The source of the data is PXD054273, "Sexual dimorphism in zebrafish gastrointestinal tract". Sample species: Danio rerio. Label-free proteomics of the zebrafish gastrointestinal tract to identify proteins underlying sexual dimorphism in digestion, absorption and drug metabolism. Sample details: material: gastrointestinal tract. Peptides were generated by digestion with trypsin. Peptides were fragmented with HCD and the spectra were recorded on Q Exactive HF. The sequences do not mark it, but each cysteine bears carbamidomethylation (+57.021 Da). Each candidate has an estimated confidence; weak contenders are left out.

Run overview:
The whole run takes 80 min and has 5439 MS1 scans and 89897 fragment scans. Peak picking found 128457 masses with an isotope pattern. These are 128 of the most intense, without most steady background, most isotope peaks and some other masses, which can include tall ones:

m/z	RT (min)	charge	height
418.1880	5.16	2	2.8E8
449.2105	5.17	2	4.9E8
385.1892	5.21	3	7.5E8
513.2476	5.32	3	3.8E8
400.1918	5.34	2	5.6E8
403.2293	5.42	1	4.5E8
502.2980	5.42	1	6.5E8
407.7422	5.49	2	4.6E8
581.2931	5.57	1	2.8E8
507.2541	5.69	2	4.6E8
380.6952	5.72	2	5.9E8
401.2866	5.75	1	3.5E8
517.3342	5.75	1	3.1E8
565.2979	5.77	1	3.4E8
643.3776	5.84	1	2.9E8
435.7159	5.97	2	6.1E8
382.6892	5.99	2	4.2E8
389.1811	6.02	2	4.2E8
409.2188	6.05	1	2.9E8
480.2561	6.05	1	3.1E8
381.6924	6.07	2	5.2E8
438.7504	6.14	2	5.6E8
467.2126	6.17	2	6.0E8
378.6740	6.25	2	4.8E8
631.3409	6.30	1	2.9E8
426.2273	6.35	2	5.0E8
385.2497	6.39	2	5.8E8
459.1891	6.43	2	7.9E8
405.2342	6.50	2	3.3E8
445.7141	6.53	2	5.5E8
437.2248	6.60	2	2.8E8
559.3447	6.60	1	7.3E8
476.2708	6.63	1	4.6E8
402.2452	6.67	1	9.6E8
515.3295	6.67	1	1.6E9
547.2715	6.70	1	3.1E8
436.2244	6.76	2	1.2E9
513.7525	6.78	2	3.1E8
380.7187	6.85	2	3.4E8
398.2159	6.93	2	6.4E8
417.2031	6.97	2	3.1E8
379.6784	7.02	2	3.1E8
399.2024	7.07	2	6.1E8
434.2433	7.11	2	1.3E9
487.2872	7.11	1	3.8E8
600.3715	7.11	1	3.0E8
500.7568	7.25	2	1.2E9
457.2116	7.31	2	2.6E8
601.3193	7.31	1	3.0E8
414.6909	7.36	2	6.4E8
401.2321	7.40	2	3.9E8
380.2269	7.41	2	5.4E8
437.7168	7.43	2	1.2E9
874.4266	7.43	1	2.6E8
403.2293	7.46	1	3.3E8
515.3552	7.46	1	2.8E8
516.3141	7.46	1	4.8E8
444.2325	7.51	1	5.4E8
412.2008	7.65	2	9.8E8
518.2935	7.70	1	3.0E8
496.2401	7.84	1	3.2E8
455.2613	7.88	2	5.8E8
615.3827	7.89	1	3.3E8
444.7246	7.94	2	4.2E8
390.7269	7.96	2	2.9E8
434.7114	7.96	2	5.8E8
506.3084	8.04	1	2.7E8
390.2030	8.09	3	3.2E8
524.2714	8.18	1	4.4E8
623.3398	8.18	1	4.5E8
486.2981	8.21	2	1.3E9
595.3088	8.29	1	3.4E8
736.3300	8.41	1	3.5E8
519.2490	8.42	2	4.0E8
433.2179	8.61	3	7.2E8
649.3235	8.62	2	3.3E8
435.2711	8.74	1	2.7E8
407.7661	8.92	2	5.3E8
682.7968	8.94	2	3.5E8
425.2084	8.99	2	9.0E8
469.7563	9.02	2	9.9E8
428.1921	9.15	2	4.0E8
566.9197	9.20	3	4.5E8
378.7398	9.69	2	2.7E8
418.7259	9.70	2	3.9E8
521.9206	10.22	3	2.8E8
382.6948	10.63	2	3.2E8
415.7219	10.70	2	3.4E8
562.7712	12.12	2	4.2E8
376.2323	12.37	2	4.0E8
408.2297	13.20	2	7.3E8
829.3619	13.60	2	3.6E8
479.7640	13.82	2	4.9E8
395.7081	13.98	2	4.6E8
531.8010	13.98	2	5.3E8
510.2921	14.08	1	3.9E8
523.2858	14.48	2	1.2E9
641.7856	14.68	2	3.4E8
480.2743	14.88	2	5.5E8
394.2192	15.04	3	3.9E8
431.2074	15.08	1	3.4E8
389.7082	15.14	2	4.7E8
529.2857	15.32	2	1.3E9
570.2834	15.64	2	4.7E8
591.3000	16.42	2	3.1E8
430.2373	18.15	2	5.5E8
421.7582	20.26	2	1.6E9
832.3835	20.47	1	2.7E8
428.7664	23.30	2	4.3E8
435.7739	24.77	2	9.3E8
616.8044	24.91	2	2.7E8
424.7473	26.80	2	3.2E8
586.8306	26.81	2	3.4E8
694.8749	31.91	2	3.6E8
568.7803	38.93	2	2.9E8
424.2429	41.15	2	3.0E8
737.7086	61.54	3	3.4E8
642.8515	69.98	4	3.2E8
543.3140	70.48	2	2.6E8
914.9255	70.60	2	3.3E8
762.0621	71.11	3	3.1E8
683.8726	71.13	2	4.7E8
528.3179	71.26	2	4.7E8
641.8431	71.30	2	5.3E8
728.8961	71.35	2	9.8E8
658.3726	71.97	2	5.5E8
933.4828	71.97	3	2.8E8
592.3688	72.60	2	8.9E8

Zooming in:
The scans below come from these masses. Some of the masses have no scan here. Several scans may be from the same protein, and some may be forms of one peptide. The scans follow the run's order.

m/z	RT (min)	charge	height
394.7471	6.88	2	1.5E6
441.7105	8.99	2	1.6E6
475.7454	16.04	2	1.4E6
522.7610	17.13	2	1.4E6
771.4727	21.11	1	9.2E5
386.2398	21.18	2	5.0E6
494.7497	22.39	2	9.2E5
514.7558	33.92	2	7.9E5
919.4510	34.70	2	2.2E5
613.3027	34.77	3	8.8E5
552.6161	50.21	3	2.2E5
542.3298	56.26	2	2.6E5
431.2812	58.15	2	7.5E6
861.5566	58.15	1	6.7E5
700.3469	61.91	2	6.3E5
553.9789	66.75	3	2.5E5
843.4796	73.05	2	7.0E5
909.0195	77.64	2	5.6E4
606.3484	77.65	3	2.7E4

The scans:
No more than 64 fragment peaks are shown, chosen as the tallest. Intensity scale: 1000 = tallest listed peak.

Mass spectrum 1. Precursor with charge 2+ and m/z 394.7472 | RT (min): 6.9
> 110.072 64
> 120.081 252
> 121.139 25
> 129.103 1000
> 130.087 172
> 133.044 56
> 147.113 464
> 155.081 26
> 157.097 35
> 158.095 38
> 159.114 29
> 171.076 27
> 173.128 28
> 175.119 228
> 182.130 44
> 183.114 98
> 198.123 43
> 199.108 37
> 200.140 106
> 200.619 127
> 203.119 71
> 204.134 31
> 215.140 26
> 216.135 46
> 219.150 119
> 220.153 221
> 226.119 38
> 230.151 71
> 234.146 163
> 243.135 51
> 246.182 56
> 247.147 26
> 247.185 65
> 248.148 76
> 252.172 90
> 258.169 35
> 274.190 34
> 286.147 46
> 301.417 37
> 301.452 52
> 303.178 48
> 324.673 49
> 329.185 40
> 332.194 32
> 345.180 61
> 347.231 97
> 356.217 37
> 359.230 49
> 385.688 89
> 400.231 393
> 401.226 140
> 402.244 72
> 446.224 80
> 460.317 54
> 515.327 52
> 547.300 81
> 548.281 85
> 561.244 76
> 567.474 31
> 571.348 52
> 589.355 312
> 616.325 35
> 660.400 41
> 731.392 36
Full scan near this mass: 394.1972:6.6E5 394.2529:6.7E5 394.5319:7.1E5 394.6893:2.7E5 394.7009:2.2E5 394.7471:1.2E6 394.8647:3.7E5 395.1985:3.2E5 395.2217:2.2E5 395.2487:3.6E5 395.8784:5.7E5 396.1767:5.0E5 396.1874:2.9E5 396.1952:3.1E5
Fragment assignments: 129.103 -> y1-H2O; 147.113 -> y1; 589.355 -> y5; 130.087 -> y1-NH3; 234.146 -> y2; 200.140 -> b2; 183.114 -> b2-NH3; 347.231 -> y3; 460.317 -> y4; 571.348 -> y5-H2O; 359.230 -> y6 2+; 216.135 -> y2-H2O; 182.130 -> b2-H2O; 329.185 -> b3; 356.217 -> internal EIL
Assignment: AKEILSK [70%]; alternatively KAELISK [15%]

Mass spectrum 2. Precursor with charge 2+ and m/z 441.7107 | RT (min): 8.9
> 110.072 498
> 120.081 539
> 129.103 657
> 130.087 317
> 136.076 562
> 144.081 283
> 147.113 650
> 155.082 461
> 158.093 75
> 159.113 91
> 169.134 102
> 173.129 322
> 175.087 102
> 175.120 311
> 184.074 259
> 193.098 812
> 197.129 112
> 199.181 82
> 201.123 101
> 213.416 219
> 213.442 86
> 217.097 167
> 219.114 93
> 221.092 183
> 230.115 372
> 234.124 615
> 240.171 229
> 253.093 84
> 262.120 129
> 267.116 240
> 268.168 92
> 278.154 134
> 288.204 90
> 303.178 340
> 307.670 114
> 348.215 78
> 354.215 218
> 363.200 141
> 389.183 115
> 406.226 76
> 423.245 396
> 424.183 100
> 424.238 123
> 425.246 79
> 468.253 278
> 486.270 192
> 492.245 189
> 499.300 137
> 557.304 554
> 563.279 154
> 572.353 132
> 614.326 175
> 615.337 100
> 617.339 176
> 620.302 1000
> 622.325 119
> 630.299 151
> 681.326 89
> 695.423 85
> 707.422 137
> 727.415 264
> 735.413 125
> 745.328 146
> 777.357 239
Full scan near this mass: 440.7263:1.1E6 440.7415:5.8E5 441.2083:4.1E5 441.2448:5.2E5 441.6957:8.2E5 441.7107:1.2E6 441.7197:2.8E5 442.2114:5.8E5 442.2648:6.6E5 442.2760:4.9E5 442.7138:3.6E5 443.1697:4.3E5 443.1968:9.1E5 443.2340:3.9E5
Fragment assignments: 620.302 -> y6; 234.124 -> a2; 120.081 -> immonium F; 175.120 -> y1; 492.245 -> y4; 563.279 -> y5; 363.200 -> y3; 262.120 -> b2; 158.093 -> y1-NH3
Assignment: NFGAESTR via the M+1 peak [99%]

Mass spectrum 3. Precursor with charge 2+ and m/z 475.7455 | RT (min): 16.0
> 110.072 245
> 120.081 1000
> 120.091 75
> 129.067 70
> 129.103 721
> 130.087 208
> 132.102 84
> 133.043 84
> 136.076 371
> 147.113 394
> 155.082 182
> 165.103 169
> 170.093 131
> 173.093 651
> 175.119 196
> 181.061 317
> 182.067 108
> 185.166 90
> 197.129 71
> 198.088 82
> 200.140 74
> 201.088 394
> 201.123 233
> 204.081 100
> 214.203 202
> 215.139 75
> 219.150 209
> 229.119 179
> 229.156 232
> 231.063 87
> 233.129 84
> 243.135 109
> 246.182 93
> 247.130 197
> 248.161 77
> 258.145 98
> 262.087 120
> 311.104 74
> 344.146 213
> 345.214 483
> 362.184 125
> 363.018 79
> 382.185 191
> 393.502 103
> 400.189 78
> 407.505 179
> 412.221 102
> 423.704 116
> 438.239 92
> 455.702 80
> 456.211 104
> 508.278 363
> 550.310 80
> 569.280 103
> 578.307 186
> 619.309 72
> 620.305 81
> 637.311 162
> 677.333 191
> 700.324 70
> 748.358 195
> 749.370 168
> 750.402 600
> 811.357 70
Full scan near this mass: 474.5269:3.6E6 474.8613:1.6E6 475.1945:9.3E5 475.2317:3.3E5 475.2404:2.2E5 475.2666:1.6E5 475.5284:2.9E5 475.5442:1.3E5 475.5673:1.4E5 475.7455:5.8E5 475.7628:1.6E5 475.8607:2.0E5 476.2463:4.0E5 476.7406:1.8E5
Fragment assignments: 129.103 -> y1-H2O; 173.093 -> a2; 750.402 -> y6; 345.214 -> y3; 147.113 -> y1; 201.088 -> b2; 136.076 -> immonium Y; 508.278 -> y4; 130.087 -> y1-NH3; 248.161 -> y2; 619.309 -> y5-H2O
Assignment: AELEYPTK [99%]

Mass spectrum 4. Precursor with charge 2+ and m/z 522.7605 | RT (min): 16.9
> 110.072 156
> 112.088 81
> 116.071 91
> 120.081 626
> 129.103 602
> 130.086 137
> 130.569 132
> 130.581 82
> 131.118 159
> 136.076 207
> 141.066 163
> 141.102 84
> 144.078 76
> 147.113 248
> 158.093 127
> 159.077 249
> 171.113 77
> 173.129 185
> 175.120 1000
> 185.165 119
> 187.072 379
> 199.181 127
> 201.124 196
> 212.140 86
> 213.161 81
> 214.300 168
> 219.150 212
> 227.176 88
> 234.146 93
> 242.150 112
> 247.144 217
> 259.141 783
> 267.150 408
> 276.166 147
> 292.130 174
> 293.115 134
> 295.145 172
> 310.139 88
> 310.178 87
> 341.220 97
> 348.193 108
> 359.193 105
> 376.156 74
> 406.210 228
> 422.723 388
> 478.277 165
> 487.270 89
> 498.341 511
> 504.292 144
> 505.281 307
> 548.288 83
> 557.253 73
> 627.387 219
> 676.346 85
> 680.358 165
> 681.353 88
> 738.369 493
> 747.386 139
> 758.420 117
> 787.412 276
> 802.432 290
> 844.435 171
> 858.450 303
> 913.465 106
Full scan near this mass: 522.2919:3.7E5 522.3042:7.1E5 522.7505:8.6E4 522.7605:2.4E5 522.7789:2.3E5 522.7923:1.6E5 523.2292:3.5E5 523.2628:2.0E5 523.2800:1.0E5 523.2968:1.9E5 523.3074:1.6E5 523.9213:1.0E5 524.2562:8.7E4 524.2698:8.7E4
Fragment assignments: 175.120 -> y1; 498.341 -> y4; 187.072 -> b2; 858.450 -> y7; 787.412 -> y6; 159.077 -> a2; 627.387 -> y5; 158.093 -> y1-NH3; 112.088 -> immonium R-NH3
Assignment: GEACEPILR [99%]

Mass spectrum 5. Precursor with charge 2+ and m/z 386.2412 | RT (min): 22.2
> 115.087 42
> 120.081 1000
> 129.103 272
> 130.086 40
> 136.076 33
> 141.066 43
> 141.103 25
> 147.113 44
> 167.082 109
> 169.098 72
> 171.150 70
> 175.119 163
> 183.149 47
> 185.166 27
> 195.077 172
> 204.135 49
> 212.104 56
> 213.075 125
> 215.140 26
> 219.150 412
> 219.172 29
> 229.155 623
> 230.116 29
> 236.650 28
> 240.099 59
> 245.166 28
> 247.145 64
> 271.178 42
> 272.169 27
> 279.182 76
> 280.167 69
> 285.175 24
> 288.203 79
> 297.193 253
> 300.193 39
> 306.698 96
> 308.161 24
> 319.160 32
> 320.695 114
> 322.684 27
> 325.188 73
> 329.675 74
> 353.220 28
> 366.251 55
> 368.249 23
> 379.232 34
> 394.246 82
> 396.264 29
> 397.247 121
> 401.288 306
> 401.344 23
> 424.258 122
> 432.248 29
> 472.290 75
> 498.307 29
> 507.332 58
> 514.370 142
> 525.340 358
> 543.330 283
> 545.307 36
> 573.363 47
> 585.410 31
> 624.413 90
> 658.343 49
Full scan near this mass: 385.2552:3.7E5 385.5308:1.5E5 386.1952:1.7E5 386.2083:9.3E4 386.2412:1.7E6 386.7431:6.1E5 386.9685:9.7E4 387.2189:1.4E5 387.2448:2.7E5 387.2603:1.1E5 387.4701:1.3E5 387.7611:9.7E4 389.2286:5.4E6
Fragment assignments: 120.081 -> immonium F; 229.155 -> y2; 219.150 -> a2; 525.340 -> y5; 543.330 -> b5; 297.193 -> internal KPA; 397.247 -> y4; 320.695 -> b6 2+; 624.413 -> y6; 394.246 -> internal KPAP; 472.290 -> b4; 169.098 -> internal PA; 247.145 -> b2; 300.193 -> y3; 396.264 -> internal VKPA; 236.650 -> b4 2+; 272.169 -> b5 2+; 141.103 -> internal PA-CO
Assignment: FVKPAPI [99%]

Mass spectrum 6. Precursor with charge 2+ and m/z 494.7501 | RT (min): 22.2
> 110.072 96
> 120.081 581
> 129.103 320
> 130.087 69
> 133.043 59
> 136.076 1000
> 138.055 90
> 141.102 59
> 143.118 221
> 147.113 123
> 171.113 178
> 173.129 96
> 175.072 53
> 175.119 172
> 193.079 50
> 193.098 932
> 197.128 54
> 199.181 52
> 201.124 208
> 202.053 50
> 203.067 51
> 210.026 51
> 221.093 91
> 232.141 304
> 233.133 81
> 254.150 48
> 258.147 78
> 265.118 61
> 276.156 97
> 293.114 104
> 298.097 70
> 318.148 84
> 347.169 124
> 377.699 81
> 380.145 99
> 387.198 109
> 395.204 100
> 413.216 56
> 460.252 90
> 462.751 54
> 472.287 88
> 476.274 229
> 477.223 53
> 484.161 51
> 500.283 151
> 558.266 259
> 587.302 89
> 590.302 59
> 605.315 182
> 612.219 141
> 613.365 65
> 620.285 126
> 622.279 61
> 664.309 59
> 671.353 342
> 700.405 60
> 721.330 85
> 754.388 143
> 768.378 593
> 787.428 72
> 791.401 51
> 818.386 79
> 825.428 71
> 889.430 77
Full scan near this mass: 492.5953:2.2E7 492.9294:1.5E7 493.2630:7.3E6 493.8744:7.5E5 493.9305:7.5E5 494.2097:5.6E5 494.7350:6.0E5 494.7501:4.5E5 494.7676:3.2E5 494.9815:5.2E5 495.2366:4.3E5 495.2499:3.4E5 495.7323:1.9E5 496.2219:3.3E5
Fragment assignments: 136.076 -> immonium Y; 671.353 -> y5; 232.141 -> y2; 558.266 -> y4; 143.118 -> a2; 171.113 -> b2; 175.119 -> y1; 754.388 -> y6-CH4SO; 395.204 -> y3; 318.148 -> b3; 818.386 -> y6; 889.430 -> y7; 825.428 -> y7-CH4SO; 462.751 -> p-CH4SO 2+; 254.150 -> b3-CH4SO
Assignment: VAM[+15.9949]LYYGR [99%]

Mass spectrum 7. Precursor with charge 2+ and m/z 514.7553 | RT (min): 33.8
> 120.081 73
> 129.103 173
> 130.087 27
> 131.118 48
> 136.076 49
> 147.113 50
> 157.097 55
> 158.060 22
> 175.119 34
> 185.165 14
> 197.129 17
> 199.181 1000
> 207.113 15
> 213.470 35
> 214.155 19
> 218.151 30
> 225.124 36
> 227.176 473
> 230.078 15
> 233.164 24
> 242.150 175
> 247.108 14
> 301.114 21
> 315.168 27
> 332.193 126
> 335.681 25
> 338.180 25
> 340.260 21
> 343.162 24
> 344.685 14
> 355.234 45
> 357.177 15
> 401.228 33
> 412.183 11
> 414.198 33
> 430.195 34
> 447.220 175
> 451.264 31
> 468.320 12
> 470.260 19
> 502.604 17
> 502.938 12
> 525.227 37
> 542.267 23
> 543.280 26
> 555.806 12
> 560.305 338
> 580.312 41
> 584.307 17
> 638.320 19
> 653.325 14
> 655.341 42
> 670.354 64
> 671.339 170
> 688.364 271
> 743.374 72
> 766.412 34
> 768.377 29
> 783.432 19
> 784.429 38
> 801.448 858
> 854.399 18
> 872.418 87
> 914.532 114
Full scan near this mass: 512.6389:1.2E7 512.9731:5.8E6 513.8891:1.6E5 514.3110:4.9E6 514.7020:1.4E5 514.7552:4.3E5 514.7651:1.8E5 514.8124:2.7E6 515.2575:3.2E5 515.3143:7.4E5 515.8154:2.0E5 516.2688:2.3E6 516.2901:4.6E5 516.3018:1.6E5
Fragment assignments: 129.103 -> a2; 872.418 -> y6; 743.374 -> y5; 157.097 -> b2; 136.076 -> immonium Y; 580.312 -> y4; 175.119 -> y1; 451.264 -> y3; 338.180 -> y2; 854.399 -> b7
Assignment: GVEYELYR [90%]
Likely also present: IILQIDNAK/2 at m/z 514.31, with 147.113 -> y1; 218.151 -> y2; 227.176 -> b2; 332.193 -> y3; 340.260 -> b3; 447.220 -> y4; 468.320 -> b4; 560.305 -> y5; 688.364 -> y6; 801.448 -> y7; 914.532 -> y8

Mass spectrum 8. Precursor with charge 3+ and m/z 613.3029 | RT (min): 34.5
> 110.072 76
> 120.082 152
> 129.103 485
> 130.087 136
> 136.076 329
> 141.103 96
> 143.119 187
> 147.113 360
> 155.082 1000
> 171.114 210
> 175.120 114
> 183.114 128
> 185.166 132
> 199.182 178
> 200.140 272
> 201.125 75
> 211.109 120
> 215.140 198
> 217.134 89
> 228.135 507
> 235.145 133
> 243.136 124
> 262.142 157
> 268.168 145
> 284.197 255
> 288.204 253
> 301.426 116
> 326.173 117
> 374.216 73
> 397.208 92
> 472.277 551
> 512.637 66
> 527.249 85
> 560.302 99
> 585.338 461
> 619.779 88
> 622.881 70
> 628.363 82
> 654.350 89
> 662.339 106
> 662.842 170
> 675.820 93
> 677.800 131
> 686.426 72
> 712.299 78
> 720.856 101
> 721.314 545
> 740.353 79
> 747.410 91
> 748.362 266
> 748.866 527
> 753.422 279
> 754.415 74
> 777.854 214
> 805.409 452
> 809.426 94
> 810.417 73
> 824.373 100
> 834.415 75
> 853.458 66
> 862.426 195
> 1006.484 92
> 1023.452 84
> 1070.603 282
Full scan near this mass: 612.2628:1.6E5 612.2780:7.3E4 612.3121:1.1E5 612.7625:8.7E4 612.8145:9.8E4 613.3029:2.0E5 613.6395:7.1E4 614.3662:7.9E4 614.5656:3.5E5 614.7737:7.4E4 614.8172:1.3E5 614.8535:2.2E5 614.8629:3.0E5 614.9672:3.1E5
Fragment assignments: 721.314 -> y13 2+; 585.338 -> y5; 284.197 -> b3; 288.204 -> y2; 777.854 -> y14 2+; 171.114 -> b2; 143.119 -> a2; 677.800 -> y12 2+; 175.120 -> y1; 809.426 -> y7; 675.820 -> b13 2+; 527.249 -> y9 2+; 712.299 -> y13-H2O 2+; 110.072 -> immonium H
Assignment: GIIISGEDDESHPAEIR [99%]

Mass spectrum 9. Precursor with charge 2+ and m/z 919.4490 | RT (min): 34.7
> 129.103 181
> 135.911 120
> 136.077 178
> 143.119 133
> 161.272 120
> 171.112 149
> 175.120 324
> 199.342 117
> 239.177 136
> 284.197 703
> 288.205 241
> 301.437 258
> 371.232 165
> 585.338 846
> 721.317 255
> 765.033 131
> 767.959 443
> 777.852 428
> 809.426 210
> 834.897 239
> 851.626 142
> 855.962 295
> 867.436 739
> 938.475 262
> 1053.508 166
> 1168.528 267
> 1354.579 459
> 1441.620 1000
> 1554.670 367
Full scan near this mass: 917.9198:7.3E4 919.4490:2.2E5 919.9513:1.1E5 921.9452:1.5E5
The same neutral mass as scan 8, at another charge and at about the same time. Recurring here: that scan's b2, b3, y1, y2, y5, y7, y13 2+ and y14 2+.
Fragment assignments: 1441.620 -> y13; 585.338 -> y5; 284.197 -> b3; 1354.579 -> y12; 777.852 -> y14 2+; 175.120 -> y1; 1168.528 -> y10; 938.475 -> y8; 721.317 -> y13 2+; 288.205 -> y2; 809.426 -> y7; 1053.508 -> y9; 371.232 -> internal IISG; 171.112 -> b2; 143.119 -> a2
Assignment: GIIISGEDDESHPAEIR [99%]

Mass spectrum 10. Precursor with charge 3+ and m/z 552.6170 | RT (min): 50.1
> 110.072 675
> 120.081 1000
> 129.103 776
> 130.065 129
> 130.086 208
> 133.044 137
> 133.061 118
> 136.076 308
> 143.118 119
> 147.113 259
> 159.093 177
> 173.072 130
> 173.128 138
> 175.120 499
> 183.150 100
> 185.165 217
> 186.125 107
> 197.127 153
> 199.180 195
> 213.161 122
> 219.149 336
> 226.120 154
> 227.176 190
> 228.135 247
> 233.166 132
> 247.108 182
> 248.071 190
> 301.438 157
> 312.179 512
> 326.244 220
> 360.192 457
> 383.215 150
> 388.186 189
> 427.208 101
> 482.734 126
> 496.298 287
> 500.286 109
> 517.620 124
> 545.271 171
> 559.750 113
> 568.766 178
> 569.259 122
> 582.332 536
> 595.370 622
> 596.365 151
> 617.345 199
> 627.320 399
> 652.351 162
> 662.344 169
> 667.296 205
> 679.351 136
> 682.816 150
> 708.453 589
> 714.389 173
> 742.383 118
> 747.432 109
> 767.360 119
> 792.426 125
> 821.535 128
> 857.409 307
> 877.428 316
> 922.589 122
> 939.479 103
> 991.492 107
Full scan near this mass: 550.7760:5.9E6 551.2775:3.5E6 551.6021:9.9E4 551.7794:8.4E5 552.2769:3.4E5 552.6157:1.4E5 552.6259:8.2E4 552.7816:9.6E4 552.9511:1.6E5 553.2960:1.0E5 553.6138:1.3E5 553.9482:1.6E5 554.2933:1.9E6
Fragment assignments: 110.072 -> immonium H; 595.370 -> y5; 708.453 -> y6; 312.179 -> y2; 175.120 -> y1; 496.298 -> y4; 326.244 -> internal LLV; 248.071 -> b2; 383.215 -> y3; 133.044 -> immonium C(cam); 821.535 -> y7; 922.589 -> y8
Assignment: SCCPTQTLLVIAHR [99%]

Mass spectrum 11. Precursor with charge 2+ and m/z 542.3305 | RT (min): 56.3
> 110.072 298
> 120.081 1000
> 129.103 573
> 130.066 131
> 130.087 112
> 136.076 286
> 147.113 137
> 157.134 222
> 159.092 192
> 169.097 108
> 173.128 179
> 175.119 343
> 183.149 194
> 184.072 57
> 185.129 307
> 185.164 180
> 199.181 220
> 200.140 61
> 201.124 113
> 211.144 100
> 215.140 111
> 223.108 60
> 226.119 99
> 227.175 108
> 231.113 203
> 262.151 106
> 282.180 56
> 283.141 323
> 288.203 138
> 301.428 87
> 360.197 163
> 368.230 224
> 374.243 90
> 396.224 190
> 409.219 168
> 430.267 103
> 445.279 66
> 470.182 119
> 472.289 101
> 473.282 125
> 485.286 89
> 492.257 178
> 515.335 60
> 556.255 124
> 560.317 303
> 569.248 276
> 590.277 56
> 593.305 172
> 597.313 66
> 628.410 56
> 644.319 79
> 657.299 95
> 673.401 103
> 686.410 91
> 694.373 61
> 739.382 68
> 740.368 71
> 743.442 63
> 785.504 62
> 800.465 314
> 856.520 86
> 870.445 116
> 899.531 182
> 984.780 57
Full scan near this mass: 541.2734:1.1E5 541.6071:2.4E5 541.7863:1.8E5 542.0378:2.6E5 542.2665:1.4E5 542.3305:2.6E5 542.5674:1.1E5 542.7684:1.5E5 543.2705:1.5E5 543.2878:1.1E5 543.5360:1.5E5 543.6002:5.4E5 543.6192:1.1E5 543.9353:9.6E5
Fragment assignments: 175.119 -> y1; 800.465 -> y7; 185.129 -> b2; 157.134 -> a2; 899.531 -> y8; 288.203 -> y2; 743.442 -> y6; 515.335 -> y4; 628.410 -> y5
Assignment: ALVGDIVQIR [99%]

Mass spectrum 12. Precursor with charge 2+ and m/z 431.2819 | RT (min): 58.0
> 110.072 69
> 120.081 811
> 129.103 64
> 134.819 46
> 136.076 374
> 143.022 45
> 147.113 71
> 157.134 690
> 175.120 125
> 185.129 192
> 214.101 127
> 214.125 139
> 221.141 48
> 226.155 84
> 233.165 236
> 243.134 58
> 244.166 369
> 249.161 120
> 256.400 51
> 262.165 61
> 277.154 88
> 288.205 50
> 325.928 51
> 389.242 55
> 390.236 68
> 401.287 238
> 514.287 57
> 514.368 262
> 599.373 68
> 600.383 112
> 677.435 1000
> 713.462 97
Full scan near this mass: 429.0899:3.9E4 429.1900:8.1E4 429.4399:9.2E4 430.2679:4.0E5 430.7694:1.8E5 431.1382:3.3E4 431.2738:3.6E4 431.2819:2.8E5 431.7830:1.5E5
Fragment assignments: 677.435 -> y5; 157.134 -> a2; 136.076 -> immonium Y; 514.368 -> y4; 401.287 -> y3; 185.129 -> b2; 175.120 -> y1; 249.161 -> internal IY-CO; 277.154 -> internal IY; 390.236 -> internal IYL; 288.205 -> y2
Assignment: AIYLLIR [90%]

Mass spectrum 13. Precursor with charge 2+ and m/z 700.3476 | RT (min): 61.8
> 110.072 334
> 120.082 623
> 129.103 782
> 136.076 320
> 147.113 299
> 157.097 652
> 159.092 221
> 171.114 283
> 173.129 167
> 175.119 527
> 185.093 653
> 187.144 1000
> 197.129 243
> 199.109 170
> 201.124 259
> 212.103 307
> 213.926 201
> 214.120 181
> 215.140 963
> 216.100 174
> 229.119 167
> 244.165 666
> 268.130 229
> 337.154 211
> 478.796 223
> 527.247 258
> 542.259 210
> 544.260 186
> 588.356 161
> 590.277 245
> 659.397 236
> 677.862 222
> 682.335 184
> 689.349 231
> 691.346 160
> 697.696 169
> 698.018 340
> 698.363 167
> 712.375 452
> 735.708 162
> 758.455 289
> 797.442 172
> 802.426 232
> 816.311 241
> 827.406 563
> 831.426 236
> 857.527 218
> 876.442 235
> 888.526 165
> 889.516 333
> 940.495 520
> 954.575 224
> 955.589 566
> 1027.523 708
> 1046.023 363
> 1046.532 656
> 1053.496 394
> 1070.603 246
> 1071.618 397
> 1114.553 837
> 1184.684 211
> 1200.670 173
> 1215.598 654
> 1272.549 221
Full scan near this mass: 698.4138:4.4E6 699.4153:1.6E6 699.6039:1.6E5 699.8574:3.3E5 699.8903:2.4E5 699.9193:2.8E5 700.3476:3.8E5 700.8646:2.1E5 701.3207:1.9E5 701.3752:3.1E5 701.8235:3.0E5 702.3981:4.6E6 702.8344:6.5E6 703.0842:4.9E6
Fragment assignments: 1114.553 -> y9; 1027.523 -> y8; 1215.598 -> y10; 185.093 -> b2; 157.097 -> a2; 120.082 -> immonium F; 827.406 -> y6; 175.119 -> y1; 940.495 -> y7; 712.375 -> y5; 136.076 -> immonium Y; 268.130 -> b3-H2O; 691.346 -> p-H2O 2+
Assignment: SPTSSLDYNLFR [99%]

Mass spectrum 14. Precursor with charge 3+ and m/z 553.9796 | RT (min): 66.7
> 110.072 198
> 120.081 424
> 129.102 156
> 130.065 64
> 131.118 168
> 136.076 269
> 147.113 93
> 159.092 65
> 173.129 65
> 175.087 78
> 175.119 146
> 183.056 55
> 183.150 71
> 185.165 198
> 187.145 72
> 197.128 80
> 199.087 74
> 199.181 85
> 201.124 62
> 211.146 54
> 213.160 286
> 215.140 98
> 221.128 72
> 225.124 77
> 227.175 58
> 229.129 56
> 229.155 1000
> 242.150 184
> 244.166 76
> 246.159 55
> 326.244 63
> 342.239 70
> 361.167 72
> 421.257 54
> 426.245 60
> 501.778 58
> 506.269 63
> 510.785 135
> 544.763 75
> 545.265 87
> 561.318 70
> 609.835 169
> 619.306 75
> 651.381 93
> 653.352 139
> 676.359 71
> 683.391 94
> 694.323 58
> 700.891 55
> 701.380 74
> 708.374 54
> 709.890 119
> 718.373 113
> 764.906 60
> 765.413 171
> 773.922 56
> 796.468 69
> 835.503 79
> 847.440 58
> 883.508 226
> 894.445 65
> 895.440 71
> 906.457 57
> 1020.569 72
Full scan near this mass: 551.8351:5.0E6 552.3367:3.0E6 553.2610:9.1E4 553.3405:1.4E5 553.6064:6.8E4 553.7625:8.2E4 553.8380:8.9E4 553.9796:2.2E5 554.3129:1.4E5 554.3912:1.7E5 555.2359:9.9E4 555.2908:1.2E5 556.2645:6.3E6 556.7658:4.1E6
Fragment assignments: 120.081 -> immonium F; 136.076 -> immonium Y; 883.508 -> y7; 110.072 -> immonium H; 242.150 -> b2; 765.413 -> y13-NH3 2+; 609.835 -> y10 2+; 175.119 -> y1; 653.352 -> y11 2+; 510.785 -> y8 2+; 709.890 -> y12 2+; 683.391 -> y5; 225.124 -> b2-NH3; 701.380 -> y12-NH3 2+; 1020.569 -> y8; 796.468 -> y6; 173.129 -> internal LS-CO; 201.124 -> internal LS; 847.440 -> b8-NH3; 501.778 -> y8-H2O 2+; 773.922 -> y13 2+; 700.891 -> y12-H2O 2+; 421.257 -> y3
Assignment: IQLSPTHSLYVFVR [99%]

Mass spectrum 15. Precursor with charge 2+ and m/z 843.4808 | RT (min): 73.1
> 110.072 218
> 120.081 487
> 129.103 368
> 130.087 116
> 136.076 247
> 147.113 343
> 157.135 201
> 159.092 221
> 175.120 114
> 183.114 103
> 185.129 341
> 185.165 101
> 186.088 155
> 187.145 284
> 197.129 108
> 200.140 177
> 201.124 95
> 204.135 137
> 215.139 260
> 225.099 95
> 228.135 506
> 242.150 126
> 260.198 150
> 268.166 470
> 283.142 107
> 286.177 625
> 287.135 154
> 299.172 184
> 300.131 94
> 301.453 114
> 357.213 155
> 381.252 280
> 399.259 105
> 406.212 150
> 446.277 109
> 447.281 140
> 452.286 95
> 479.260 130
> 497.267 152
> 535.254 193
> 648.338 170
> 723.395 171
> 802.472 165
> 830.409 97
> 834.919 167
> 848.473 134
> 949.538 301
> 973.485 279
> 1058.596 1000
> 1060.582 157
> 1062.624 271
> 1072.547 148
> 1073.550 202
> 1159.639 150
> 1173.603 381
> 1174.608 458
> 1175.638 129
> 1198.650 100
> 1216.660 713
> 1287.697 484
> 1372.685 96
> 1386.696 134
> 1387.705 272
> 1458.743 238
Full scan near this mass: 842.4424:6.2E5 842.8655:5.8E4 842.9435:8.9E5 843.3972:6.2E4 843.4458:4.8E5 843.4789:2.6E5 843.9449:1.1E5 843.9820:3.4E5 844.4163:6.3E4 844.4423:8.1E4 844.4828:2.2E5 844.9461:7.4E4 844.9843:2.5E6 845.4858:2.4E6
Fragment assignments: 1058.596 -> y9; 1216.660 -> y11; 286.177 -> b3; 1287.697 -> y12; 268.166 -> b3-H2O; 129.103 -> y1-H2O; 147.113 -> y1; 185.129 -> b2; 381.252 -> b4-H2O; 157.135 -> a2; 535.254 -> y4; 648.338 -> y5; 406.212 -> y3; 1159.639 -> y10; 242.150 -> internal IAG; 130.087 -> y1-NH3; 399.259 -> b4; 1198.650 -> y11-H2O; 452.286 -> b5-H2O
Assignment: AITIAGTPLSIIECVK [99%]

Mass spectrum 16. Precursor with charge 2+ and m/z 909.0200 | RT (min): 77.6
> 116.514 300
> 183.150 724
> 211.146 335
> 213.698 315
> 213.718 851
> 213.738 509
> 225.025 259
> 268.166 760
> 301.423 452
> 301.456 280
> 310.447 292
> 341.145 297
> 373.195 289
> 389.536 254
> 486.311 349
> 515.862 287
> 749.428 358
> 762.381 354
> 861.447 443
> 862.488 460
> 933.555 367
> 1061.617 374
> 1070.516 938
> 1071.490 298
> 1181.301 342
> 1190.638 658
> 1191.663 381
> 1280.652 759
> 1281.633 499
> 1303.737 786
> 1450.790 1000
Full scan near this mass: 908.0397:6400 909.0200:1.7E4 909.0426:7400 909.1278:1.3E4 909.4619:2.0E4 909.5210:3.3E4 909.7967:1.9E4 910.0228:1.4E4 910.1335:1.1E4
Fragment assignments: 1450.790 -> y12; 1303.737 -> y11; 268.166 -> b3; 1190.638 -> y10; 1061.617 -> y9; 933.555 -> y8; 749.428 -> y6
Assignment: GPLVFLEQALINYALR [90%]

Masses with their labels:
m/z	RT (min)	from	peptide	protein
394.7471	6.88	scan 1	AKEILSK (uncertain)	-
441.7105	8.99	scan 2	NFGAESTR via the M+1 peak	pithd1
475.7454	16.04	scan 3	AELEYPTK	pithd1
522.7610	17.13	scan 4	GEACEPILR	dock2
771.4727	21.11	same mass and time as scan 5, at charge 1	FVKPAPI	sars1
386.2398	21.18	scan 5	FVKPAPI	sars1
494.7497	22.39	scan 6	VAM[+15.9949]LYYGR	tap2a
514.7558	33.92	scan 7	GVEYELYR	pithd1
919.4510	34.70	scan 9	GIIISGEDDESHPAEIR	pithd1
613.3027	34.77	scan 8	GIIISGEDDESHPAEIR	pithd1
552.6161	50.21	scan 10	SCCPTQTLLVIAHR	tap2a
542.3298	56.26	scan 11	ALVGDIVQIR	dock2
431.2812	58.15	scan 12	AIYLLIR	tap2a
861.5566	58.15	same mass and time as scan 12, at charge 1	AIYLLIR	tap2a
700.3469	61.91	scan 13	SPTSSLDYNLFR	tap2a
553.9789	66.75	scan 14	IQLSPTHSLYVFVR	dock2
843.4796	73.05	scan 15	AITIAGTPLSIIECVK	pcbp2
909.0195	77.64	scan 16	GPLVFLEQALINYALR	sars1
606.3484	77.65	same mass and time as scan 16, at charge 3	GPLVFLEQALINYALR	sars1

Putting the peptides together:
- Scans 2, 3, 7, 8 and 9: 4 peptides of PITH domain-containing protein 1 (pithd1, Q6NYX8). These scans cover residues 25-32, 89-105, 134-141 and 158-165 of its 210 residues.
- Scans 4, 11 and 14: 3 peptides of Dedicator of cytokinesis protein 2 isoform X1 (dock2, A0AC58H981). These scans cover residues 217-230, 387-396 and 730-738 of its 1827 residues.
- Scans 5 and 16: 2 peptides of Serine--tRNA ligase, cytoplasmic (sars1, Q6DRC0). These scans cover residues 198-213 and 470-476 of its 515 residues.
- Scans 6, 10, 12 and 13: 4 peptides of ABC-type antigen peptide transporter (tap2a, Q801W2). These scans cover residues 30-41, 375-381, 390-397 and 651-664 of its 725 residues.